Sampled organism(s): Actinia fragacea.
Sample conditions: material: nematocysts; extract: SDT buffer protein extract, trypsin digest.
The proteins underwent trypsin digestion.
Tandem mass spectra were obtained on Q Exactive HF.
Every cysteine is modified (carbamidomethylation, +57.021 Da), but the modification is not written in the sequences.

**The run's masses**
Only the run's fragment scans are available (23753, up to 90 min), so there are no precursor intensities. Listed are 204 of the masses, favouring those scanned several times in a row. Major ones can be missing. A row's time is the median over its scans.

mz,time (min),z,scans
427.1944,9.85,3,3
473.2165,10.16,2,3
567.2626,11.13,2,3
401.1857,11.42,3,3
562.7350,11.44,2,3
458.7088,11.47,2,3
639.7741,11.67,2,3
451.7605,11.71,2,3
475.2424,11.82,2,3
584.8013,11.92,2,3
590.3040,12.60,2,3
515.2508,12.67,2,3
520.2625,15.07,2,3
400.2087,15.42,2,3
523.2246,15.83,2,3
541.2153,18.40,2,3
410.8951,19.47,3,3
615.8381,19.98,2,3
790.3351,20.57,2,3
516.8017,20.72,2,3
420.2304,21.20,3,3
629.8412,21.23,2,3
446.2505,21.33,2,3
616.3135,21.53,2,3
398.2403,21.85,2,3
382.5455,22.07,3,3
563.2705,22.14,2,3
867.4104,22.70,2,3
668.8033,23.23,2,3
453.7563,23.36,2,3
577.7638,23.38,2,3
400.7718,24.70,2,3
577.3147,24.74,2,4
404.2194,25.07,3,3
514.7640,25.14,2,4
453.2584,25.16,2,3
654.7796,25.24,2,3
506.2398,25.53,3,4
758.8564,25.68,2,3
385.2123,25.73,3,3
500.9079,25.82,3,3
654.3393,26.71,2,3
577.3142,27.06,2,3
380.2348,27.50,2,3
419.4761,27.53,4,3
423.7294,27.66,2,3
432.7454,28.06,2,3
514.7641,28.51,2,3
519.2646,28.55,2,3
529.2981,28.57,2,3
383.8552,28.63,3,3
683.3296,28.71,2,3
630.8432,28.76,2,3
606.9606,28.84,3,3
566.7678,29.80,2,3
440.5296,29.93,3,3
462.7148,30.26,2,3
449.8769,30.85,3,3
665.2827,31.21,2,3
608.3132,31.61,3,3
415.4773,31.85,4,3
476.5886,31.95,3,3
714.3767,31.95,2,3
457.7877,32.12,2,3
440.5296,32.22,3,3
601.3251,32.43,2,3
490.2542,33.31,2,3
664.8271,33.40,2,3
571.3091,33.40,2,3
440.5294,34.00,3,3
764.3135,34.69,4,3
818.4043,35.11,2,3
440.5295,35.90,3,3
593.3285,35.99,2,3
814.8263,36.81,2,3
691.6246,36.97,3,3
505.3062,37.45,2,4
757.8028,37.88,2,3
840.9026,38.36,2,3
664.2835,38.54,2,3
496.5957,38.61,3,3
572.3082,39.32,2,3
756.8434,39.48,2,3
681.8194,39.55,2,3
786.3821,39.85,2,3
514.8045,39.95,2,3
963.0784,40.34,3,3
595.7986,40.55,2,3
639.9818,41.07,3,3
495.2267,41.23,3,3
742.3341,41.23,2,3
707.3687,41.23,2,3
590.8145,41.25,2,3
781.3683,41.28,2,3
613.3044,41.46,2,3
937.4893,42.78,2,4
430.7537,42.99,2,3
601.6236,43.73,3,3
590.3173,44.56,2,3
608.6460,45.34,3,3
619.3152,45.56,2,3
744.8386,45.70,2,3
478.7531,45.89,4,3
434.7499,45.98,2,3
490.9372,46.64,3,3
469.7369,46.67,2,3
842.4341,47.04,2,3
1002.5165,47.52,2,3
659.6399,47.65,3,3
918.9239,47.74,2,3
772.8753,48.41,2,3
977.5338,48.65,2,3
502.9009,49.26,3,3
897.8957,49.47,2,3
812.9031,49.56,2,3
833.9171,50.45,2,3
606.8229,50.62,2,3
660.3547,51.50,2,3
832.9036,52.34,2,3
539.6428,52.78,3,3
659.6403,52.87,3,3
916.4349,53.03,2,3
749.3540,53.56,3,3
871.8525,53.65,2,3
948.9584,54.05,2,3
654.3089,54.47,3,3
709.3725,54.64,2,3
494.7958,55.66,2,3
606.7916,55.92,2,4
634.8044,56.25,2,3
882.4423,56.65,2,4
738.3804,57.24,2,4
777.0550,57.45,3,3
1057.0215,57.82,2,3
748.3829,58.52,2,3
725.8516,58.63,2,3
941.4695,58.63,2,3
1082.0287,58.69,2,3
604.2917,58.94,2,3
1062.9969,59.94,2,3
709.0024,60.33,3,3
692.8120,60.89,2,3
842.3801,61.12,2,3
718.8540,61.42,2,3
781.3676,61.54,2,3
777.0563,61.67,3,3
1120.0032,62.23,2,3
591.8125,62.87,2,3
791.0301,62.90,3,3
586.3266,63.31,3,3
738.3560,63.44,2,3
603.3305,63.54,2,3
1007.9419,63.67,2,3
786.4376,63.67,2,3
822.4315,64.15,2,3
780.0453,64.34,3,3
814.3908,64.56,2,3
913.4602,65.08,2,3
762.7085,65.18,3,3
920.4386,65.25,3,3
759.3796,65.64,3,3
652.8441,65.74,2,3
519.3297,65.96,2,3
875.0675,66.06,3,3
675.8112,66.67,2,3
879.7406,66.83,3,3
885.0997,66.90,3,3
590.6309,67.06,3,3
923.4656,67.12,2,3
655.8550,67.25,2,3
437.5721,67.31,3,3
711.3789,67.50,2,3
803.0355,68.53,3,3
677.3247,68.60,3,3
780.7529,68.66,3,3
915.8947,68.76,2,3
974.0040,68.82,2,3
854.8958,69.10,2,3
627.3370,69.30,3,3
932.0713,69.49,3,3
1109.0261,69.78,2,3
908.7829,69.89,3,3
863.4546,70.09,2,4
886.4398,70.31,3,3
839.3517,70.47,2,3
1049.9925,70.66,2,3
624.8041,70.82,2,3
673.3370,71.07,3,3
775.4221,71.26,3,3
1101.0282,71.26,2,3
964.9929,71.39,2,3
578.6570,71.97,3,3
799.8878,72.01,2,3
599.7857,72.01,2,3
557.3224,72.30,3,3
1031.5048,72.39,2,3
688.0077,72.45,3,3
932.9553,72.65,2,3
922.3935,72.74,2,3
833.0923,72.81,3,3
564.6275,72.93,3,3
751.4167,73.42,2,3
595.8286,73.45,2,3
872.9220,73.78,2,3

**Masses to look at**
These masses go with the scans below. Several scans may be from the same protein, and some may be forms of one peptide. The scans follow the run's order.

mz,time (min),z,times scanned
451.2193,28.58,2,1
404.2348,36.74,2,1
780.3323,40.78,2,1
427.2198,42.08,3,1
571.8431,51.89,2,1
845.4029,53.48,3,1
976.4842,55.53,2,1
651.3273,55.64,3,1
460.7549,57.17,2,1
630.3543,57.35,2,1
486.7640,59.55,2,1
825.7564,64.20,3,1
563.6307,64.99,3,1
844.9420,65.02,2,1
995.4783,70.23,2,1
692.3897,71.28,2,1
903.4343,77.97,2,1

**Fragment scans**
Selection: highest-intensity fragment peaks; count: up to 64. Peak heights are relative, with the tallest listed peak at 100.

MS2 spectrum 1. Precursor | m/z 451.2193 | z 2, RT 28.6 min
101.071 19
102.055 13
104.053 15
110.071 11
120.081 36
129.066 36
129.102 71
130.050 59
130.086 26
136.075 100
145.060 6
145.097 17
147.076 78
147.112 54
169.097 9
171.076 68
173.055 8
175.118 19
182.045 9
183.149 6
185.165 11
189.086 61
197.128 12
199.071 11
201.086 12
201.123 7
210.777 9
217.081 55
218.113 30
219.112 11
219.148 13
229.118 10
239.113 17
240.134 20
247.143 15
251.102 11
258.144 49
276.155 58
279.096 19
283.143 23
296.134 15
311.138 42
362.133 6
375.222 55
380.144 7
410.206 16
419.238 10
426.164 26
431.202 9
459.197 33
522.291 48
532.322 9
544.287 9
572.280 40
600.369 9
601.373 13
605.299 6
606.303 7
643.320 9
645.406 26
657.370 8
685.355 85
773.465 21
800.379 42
Peaks accounted for: -
Candidate: none found

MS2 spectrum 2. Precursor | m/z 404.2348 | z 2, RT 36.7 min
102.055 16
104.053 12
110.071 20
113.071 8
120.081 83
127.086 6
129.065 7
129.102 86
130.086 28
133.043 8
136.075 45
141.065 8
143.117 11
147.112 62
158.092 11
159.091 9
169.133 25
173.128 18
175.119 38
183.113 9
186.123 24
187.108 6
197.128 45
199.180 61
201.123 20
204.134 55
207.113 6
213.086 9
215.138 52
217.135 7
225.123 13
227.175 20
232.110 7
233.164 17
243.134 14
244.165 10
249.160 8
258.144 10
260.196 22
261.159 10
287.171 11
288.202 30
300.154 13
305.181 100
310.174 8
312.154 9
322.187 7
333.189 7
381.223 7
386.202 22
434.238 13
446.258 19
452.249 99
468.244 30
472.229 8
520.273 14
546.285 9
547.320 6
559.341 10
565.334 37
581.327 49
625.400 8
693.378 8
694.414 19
Peaks accounted for:
mz,ion
147.112,y1
204.134,y2
305.181,y3
452.249,y4
565.334,y5
243.134,b2
129.102,y1-18
130.086,y1-17
186.123,y2-18
187.108,y2-17
287.171,y3-18
434.238,y4-18
547.320,y5-18
225.123,b2-18
102.055,a1
215.138,a2
199.180,int. LI-28
227.175,int. LI
233.164,int. IF-28
261.159,int. IF
120.081,F immonium
Candidate: ELIFTGK
Match probability: 90%
From: Methylglutaconyl-CoA hydratase, mitochondrial-like (LOC116301613, A0A6P8IIR2, Actinia tenebrosa)

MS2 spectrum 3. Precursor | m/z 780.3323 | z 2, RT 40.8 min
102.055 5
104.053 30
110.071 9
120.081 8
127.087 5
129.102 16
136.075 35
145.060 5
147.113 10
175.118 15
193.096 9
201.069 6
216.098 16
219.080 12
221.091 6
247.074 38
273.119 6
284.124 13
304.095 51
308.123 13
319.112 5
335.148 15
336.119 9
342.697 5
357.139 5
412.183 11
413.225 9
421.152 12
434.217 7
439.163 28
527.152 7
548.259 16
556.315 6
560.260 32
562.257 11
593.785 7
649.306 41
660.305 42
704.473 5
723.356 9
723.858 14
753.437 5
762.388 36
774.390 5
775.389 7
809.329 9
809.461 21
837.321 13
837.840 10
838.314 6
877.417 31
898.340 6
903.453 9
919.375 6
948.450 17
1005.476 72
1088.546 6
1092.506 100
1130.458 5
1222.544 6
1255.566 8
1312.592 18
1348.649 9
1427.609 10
Peaks accounted for:
mz,ion
175.118,y1
335.148,y2
434.217,y3
548.259,y4
649.306,y5
762.388,y6
877.417,y7
948.450,y8
1005.476,y9
1092.506,y10
1255.566,y11
1312.592,y12
1427.609,y13
247.074,b2
304.095,b3
219.080,a2
145.060,int. SG
193.096,int. GY-28
216.098,int. TN
221.091,int. GY
308.123,int. GYS
336.119,int. DGY
104.053,M immonium
136.075,Y immonium
Candidate: MDGYSGADITNVCR at M+1
Match probability: 99%
From: Katanin p60 ATPase-containing subunit A1 (LOC116302302, A0A6P8IKH1, Actinia tenebrosa)

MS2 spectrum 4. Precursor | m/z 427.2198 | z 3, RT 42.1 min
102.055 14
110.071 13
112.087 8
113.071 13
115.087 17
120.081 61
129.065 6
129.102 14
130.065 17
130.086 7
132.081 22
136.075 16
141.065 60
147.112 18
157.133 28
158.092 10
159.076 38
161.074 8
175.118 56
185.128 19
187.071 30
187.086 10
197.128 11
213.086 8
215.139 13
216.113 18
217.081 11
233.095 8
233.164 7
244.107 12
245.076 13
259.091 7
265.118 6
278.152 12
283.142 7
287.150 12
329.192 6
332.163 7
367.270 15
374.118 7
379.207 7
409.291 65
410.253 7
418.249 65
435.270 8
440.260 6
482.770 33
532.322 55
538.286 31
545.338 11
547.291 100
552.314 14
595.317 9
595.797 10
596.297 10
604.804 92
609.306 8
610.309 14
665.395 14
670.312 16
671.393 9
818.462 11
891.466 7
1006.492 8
Peaks accounted for:
mz,ion
175.118,y1
435.270,y3
532.322,y4
418.249,y6(2+)
482.770,y7(2+)
547.291,y8(2+)
604.804,y9(2+)
187.071,b2
158.092,y1-17
671.393,y5-17
818.462,y6-17
538.286,y8-18(2+)
595.797,y9-18(2+)
596.297,y9-17(2+)
159.076,a2
217.081,int. DE-28
245.076,int. DE
259.091,int. EE
374.118,int. DEE
102.055,E immonium
112.087,R-17 immonium
120.081,F immonium
Candidate: ADEEFRPFIR
Match probability: 99%
From: Protein RER1 (LOC116302658, A0A6P8IM43, Actinia tenebrosa)

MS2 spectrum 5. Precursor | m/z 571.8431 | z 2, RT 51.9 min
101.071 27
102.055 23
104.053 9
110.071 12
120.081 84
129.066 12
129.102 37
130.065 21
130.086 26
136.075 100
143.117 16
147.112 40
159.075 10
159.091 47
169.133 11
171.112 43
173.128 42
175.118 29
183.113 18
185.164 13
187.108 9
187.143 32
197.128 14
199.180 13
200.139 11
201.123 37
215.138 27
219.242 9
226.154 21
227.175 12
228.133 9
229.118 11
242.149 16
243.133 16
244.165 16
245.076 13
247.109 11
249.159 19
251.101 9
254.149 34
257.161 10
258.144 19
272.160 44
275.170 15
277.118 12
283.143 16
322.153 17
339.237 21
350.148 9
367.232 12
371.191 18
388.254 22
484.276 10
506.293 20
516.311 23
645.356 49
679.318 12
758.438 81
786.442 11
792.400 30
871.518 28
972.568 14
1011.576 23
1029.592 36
Peaks accounted for:
mz,ion
147.112,y1
275.170,y2
388.254,y3
516.311,y4
645.356,y5
758.438,y6
871.518,y7
972.568,y8
1029.592,y9
171.112,b2
272.160,b3
129.102,y1-18
130.086,y1-17
257.161,y2-18
258.144,y2-17
1011.576,y9-18
506.293,y9-18(2+)
254.149,b3-18
367.232,b4-18
143.117,a2
244.165,a3
371.191,int. LEQ
484.276,int. LLEQ
101.071,Q immonium
102.055,E immonium
Candidate: IGTLLEQLQK
Match probability: 99%
From: tubulin-glutamate carboxypeptidase (LOC116294616, A0A6P8HZL5, Actinia tenebrosa)

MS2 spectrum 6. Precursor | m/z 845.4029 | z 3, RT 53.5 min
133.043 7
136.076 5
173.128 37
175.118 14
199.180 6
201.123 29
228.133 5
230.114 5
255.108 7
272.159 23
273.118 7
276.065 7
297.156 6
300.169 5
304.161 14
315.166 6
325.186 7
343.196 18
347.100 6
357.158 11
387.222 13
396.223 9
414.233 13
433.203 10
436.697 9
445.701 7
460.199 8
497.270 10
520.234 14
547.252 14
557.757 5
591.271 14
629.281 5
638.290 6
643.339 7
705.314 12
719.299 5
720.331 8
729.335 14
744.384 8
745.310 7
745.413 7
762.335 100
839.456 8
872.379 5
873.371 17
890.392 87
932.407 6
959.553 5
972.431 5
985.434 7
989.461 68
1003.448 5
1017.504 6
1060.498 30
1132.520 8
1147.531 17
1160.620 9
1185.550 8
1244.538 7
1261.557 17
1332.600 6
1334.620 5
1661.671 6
Peaks accounted for: -
Candidate: unknown

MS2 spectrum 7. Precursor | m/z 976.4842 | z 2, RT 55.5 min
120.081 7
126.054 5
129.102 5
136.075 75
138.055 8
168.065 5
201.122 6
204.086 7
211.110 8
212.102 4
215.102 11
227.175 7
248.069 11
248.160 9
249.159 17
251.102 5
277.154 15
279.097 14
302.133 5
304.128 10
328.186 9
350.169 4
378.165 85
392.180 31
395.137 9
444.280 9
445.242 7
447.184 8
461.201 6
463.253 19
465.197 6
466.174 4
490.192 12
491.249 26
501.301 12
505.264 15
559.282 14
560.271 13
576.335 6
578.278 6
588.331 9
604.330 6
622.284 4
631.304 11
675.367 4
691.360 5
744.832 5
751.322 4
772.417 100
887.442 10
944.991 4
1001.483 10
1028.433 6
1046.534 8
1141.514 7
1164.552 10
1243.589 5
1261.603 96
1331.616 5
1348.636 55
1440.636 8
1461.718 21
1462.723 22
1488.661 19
Peaks accounted for:
mz,ion
248.160,y2
444.280,y4
501.301,y5
588.331,y6
675.367,y7
772.417,y8
887.442,y9
1001.483,y10
1164.552,y11
1261.603,y12
631.304,y12(2+)
1348.636,y13
1461.718,y14
215.102,b2
378.165,b3
491.249,b4
604.330,b5
691.360,b6
129.102,y1-18
1243.589,y12-18
1331.616,y13-17
350.169,a3
463.253,a4
576.335,a5
201.122,int. LS
227.175,int. IL
249.159,int. YI-28
251.102,int. DY-28
277.154,int. YI
279.097,int. DY
392.180,int. DYI
490.192,int. PYND
505.264,int. DYIL
136.075,Y immonium
1462.723,y14+i
Candidate: VDYILSPYNDPSSGPVTK
Match probability: 75%
Other candidates: another sequence or form (25%)

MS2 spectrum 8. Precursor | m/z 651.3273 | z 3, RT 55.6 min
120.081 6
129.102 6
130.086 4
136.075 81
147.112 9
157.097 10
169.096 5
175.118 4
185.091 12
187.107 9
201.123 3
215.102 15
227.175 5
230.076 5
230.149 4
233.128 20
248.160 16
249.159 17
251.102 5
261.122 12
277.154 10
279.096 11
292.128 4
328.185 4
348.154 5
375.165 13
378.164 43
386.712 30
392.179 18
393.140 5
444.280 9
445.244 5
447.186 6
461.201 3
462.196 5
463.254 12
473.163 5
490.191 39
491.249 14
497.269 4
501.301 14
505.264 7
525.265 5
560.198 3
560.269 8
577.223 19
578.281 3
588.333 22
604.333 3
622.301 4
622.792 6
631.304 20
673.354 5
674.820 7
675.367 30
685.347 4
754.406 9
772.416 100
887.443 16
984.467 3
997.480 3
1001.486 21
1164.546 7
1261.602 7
Peaks accounted for:
mz,ion
147.112,y1
248.160,y2
444.280,y4
501.301,y5
588.333,y6
675.367,y7
772.416,y8
386.712,y8(2+)
887.443,y9
1001.486,y10
1164.546,y11
1261.602,y12
631.304,y12(2+)
674.820,y13(2+)
215.102,b2
378.164,b3
491.249,b4
604.333,b5
129.102,y1-18
130.086,y1-17
230.149,y2-18
754.406,y8-18
984.467,y10-17
622.301,y12-18(2+)
622.792,y12-17(2+)
673.354,b6-18
187.107,a2
463.254,a4
157.097,int. SP-28
185.091,int. SP
201.123,int. LS
227.175,int. IL
230.076,int. ND
233.128,int. PY-28
249.159,int. YI-28
251.102,int. DY-28
261.122,int. PY
277.154,int. YI
279.096,int. DY
348.154,int. SPY
375.165,int. PYN
392.179,int. DYI
393.140,int. YND
462.196,int. SPYN
490.191,int. PYND
505.264,int. DYIL
525.265,int. PSSGPV
136.075,Y immonium
Candidate: VDYILSPYNDPSSGPVTK
Match probability: 75%
Other candidates: another sequence or form (25%)

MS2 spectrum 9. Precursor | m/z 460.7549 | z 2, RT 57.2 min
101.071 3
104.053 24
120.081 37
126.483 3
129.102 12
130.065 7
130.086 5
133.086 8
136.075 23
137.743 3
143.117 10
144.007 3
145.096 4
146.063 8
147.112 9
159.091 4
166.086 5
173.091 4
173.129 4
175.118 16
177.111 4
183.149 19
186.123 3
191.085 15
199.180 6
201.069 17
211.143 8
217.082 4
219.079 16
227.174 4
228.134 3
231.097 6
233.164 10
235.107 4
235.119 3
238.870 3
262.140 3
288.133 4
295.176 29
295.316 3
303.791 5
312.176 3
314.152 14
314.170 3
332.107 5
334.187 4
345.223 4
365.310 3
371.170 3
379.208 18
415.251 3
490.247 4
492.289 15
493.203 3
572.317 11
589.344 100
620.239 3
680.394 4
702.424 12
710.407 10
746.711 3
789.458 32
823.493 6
Peaks accounted for:
mz,ion
175.118,y1
379.208,y3
492.289,y4
589.344,y5
295.176,y5(2+)
702.424,y6
789.458,y7
219.079,b2
572.317,y5-17
201.069,b2-18
314.152,b3-18
191.085,a2
183.149,int. LP-28
211.143,int. LP
104.053,M immonium
120.081,F immonium
Candidate: MSLPIGFR
Match probability: 99%
From: Uncharacterized protein LOC116300680 isoform X1 (LOC116300680, A0A6P8IFD1, Actinia tenebrosa)

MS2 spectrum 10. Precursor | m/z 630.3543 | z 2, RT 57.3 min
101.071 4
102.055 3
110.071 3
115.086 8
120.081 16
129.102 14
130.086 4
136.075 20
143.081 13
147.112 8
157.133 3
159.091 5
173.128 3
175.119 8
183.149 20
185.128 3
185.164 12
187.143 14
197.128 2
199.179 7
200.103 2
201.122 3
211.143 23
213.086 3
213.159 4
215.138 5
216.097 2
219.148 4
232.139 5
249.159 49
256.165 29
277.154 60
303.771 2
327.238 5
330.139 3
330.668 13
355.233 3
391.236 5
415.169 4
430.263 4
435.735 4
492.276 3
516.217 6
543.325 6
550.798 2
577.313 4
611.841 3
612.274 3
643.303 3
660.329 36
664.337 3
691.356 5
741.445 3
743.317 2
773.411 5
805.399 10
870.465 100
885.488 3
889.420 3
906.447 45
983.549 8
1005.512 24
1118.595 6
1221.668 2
Peaks accounted for:
mz,ion
175.119,y1
232.139,y2
660.329,y6
330.668,y6(2+)
773.411,y7
870.465,y8
435.735,y8(2+)
983.549,y9
492.276,y9(2+)
277.154,b2
643.303,y6-17
249.159,a2
183.149,int. IP-28
211.143,int. IP
102.055,E immonium
136.075,Y immonium
Candidate: IYIPLPTTEGR
Match probability: 99%
From: Katanin p60 ATPase-containing subunit A1 (LOC116302302, A0A6P8IKH1, Actinia tenebrosa)

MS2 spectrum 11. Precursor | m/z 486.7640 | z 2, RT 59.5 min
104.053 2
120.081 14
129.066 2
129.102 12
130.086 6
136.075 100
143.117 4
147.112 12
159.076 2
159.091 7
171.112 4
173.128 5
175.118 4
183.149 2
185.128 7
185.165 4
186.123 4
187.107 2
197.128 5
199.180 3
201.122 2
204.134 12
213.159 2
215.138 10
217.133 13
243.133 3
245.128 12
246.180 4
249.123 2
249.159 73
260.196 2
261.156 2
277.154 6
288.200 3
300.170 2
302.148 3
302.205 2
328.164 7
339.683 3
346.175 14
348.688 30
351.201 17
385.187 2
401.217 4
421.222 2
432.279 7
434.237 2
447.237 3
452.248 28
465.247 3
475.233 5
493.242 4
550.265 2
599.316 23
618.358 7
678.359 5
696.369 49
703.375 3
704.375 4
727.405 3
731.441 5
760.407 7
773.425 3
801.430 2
Peaks accounted for:
mz,ion
147.112,y1
204.134,y2
351.201,y3
452.248,y4
599.316,y5
696.369,y6
348.688,y6(2+)
277.154,b2
129.102,y1-18
130.086,y1-17
186.123,y2-18
187.107,y2-17
434.237,y4-18
678.359,y6-18
339.683,y6-18(2+)
249.159,a2
217.133,int. PF-28
245.128,int. PF
249.123,int. FT
328.164,int. PFT-18
346.175,int. PFT
493.242,int. PFTF
550.265,int. PFTFG
120.081,F immonium
136.075,Y immonium
Candidate: YLPFTFGK
Match probability: 99%
From: Protein RER1 (LOC116302658, A0A6P8IM43, Actinia tenebrosa)

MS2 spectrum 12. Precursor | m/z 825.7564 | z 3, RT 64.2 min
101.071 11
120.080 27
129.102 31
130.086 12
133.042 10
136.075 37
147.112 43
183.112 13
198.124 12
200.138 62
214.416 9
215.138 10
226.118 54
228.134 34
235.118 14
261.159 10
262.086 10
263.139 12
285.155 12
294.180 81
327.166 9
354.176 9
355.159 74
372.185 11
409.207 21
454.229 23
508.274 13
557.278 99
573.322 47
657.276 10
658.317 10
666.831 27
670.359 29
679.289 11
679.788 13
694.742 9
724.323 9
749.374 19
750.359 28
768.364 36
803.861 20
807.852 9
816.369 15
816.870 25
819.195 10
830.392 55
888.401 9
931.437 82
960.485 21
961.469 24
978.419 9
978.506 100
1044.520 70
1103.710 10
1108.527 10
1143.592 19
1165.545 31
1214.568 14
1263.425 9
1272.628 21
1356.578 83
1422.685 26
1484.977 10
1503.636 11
Peaks accounted for:
mz,ion
557.278,y5
670.359,y6
830.392,y7
931.437,y8
1044.520,y9
1143.592,y10
1272.628,y11
749.374,y13(2+)
235.118,b2
768.364,b7
978.506,b9
666.831,b12(2+)
327.166,y6-17(2+)
961.469,y17-18(2+)
750.359,b7-18
960.485,b9-18
658.317,b12-17(2+)
355.159,int. PQE
454.229,int. PQEV
101.071,Q immonium
133.042,C(cam) immonium
Candidate: HPLSTMTPLPQEVLTCLPNGNR
Match probability: 90%
From: Uncharacterized protein LOC116290055 (LOC116290055, A0A6P8HJX8, Actinia tenebrosa)

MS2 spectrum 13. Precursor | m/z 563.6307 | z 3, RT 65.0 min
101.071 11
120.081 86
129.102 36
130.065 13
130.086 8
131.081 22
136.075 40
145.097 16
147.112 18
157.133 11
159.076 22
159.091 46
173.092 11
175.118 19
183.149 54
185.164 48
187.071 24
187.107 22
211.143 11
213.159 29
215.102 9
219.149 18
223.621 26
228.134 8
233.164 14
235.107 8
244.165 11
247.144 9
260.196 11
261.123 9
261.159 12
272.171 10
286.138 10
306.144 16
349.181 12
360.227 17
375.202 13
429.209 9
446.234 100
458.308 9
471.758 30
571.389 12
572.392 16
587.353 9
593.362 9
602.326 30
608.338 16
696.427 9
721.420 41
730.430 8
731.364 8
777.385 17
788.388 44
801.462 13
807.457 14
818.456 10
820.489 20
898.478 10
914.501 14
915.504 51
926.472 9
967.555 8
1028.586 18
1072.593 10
Peaks accounted for:
mz,ion
175.118,y1
349.181,y3
446.234,y4
223.621,y4(2+)
602.326,y6
731.364,y7
788.388,y8
213.159,b2
360.227,b3
587.353,b5
429.209,y4-17
185.164,a2
286.138,int. EGV
375.202,int. FIN
101.071,Q immonium
120.081,F immonium
159.091,W immonium
Candidate: IVFINWQGEGVPSSR
Match probability: 99%
From: Drebrin-like protein B (LOC116297894, A0A6P8I2N6, Actinia tenebrosa)

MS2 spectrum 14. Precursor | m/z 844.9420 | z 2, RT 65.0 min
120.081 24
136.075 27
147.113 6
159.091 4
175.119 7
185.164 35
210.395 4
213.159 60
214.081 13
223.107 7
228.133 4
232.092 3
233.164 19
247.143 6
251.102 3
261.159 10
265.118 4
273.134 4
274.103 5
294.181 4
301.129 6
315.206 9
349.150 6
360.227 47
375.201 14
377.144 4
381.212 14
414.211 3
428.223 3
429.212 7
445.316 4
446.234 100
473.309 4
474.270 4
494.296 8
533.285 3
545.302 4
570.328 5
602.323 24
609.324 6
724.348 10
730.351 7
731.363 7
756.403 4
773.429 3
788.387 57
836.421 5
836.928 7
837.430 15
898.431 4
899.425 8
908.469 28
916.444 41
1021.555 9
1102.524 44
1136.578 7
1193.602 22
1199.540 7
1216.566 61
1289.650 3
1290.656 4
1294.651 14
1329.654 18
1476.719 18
The same neutral mass as scan 13, at another charge and at about the same time. Shared peaks include that scan's b2, b3, y1, y4, y6, y7 and y8.
Peaks accounted for:
mz,ion
175.119,y1
446.234,y4
545.302,y5
602.323,y6
731.363,y7
788.387,y8
916.444,y9
1102.524,y10
1216.566,y11
1329.654,y12
1476.719,y13
213.159,b2
360.227,b3
473.309,b4
773.429,b6
428.223,y4-18
429.212,y4-17
898.431,y9-18
899.425,y9-17
1199.540,y11-17
730.351,y13-17(2+)
570.328,b5-17
756.403,b6-17
185.164,a2
445.316,a4
836.421,p-17(2+)
228.133,int. IN
233.164,int. FI-28
247.143,int. VF
261.159,int. FI
273.134,int. NW-28
301.129,int. NW
375.201,int. FIN
414.211,int. INW
474.270,int. VFIN
120.081,F immonium
159.091,W immonium
836.928,p-17(2+)+i
Candidate: IVFINWQGEGVPSSR
Match probability: 99%
From: Drebrin-like protein B (LOC116297894, A0A6P8I2N6, Actinia tenebrosa)

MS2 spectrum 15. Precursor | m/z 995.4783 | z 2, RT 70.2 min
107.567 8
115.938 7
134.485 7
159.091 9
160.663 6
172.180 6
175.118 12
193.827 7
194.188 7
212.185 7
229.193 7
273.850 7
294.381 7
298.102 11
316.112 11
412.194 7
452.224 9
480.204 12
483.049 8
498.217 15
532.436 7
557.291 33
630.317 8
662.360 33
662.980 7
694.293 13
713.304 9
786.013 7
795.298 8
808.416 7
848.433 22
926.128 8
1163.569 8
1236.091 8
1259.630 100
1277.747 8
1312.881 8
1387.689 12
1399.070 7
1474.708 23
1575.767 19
Peaks accounted for:
mz,ion
175.118,y1
452.224,y3
662.360,y5
848.433,y6
1259.630,y9
630.317,y9(2+)
1387.689,y10
1474.708,y11
1575.767,y12
316.112,b3
298.102,b3-18
498.217,b5-18
713.304,b7-18
412.194,int. QPW
808.416,int. PWQWPI
159.091,W immonium
Candidate: EGEVTSQPWQWPINYR
Match probability: 99%
From: Protein O-mannosyl-transferase 2 (LOC116302980, A0A6P8IMM6, Actinia tenebrosa)

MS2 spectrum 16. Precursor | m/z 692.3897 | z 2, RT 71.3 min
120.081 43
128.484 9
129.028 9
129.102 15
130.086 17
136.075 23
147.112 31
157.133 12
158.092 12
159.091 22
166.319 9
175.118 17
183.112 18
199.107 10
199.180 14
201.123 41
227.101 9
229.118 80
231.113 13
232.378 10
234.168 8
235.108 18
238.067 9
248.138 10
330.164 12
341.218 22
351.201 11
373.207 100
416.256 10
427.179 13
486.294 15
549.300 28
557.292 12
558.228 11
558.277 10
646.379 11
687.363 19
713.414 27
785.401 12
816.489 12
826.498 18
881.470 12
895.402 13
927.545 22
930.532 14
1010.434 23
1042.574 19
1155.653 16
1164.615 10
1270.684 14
Peaks accounted for: -
Candidate: no peptide assigned

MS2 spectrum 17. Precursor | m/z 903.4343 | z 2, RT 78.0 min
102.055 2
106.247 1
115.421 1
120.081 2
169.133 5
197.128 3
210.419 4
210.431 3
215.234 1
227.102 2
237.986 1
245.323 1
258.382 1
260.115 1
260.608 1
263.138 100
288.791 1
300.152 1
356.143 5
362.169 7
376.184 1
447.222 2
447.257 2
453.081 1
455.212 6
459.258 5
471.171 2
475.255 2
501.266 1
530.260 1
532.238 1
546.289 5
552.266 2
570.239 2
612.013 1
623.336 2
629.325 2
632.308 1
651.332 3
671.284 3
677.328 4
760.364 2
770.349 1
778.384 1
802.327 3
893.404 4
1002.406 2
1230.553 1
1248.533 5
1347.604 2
Peaks accounted for:
mz,ion
263.138,y2
459.258,y4
362.169,b3
475.255,b4
546.289,b5
677.328,b6
778.384,b7
893.404,b8
1248.533,b11
1347.604,b12
760.364,b7-18
447.257,a4
169.133,int. VP-28
197.128,int. VP
227.102,int. PE
300.152,int. DLA
356.143,int. PEE
376.184,int. FDL
447.222,int. FDLA
455.212,int. PEEV
471.171,int. DPEE
552.266,int. PEEVP
651.332,int. PEEVPV
102.055,E immonium
120.081,F immonium
Candidate: VFDLAMTDPEEVPVPF
Match probability: 99%
From: b(0,+)-type amino acid transporter 1 (LOC116299082, A0A6P8I8I9, Actinia tenebrosa)

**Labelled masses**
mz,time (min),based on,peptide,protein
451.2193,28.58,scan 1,unknown,-
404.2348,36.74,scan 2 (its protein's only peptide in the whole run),ELIFTGK,"Methylglutaconyl-CoA hydratase, mitochondrial-like (A0A6P8IIR2) (rests on one peptide)"
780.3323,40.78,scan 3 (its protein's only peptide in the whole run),MDGYSGADITNVCR at M+1,Katanin p60 ATPase-containing subunit A1 (A0A6P8IKH1) (rests on one peptide)
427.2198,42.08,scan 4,ADEEFRPFIR,Protein RER1 (A0A6P8IM43)
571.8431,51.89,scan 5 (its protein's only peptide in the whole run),IGTLLEQLQK,tubulin-glutamate carboxypeptidase (A0A6P8HZL5) (rests on one peptide)
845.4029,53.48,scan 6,unknown,-
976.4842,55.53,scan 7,VDYILSPYNDPSSGPVTK (uncertain),-
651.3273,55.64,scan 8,VDYILSPYNDPSSGPVTK (uncertain),-
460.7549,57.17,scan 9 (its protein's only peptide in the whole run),MSLPIGFR,Uncharacterized protein LOC116300680 isoform X1 (A0A6P8IFD1) (rests on one peptide)
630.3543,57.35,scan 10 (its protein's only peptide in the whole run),IYIPLPTTEGR,Katanin p60 ATPase-containing subunit A1 (A0A6P8IKH1) (rests on one peptide)
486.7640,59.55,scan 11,YLPFTFGK,Protein RER1 (A0A6P8IM43)
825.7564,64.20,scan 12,HPLSTMTPLPQEVLTCLPNGNR,Uncharacterized protein LOC116290055 (A0A6P8HJX8)
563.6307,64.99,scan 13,IVFINWQGEGVPSSR,Drebrin-like protein B (A0A6P8I2N6)
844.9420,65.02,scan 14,IVFINWQGEGVPSSR,Drebrin-like protein B (A0A6P8I2N6)
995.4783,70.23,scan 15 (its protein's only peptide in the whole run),EGEVTSQPWQWPINYR,Protein O-mannosyl-transferase 2 (A0A6P8IMM6) (rests on one peptide)
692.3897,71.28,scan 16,unknown,-
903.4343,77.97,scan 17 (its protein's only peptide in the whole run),VFDLAMTDPEEVPVPF,"b(0,+)-type amino acid transporter 1 (A0A6P8I8I9) (rests on one peptide)"

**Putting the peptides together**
- Scans 3 and 10: 2 peptides of Katanin p60 ATPase-containing subunit A1 (LOC116302302, A0A6P8IKH1, Actinia tenebrosa). These scans cover residues 389-399 and 425-438 of its 503 residues.
- Scans 4 and 11: 2 peptides of Protein RER1 (LOC116302658, A0A6P8IM43, Actinia tenebrosa). These scans cover residues 104-113 and 173-180 of its 201 residues.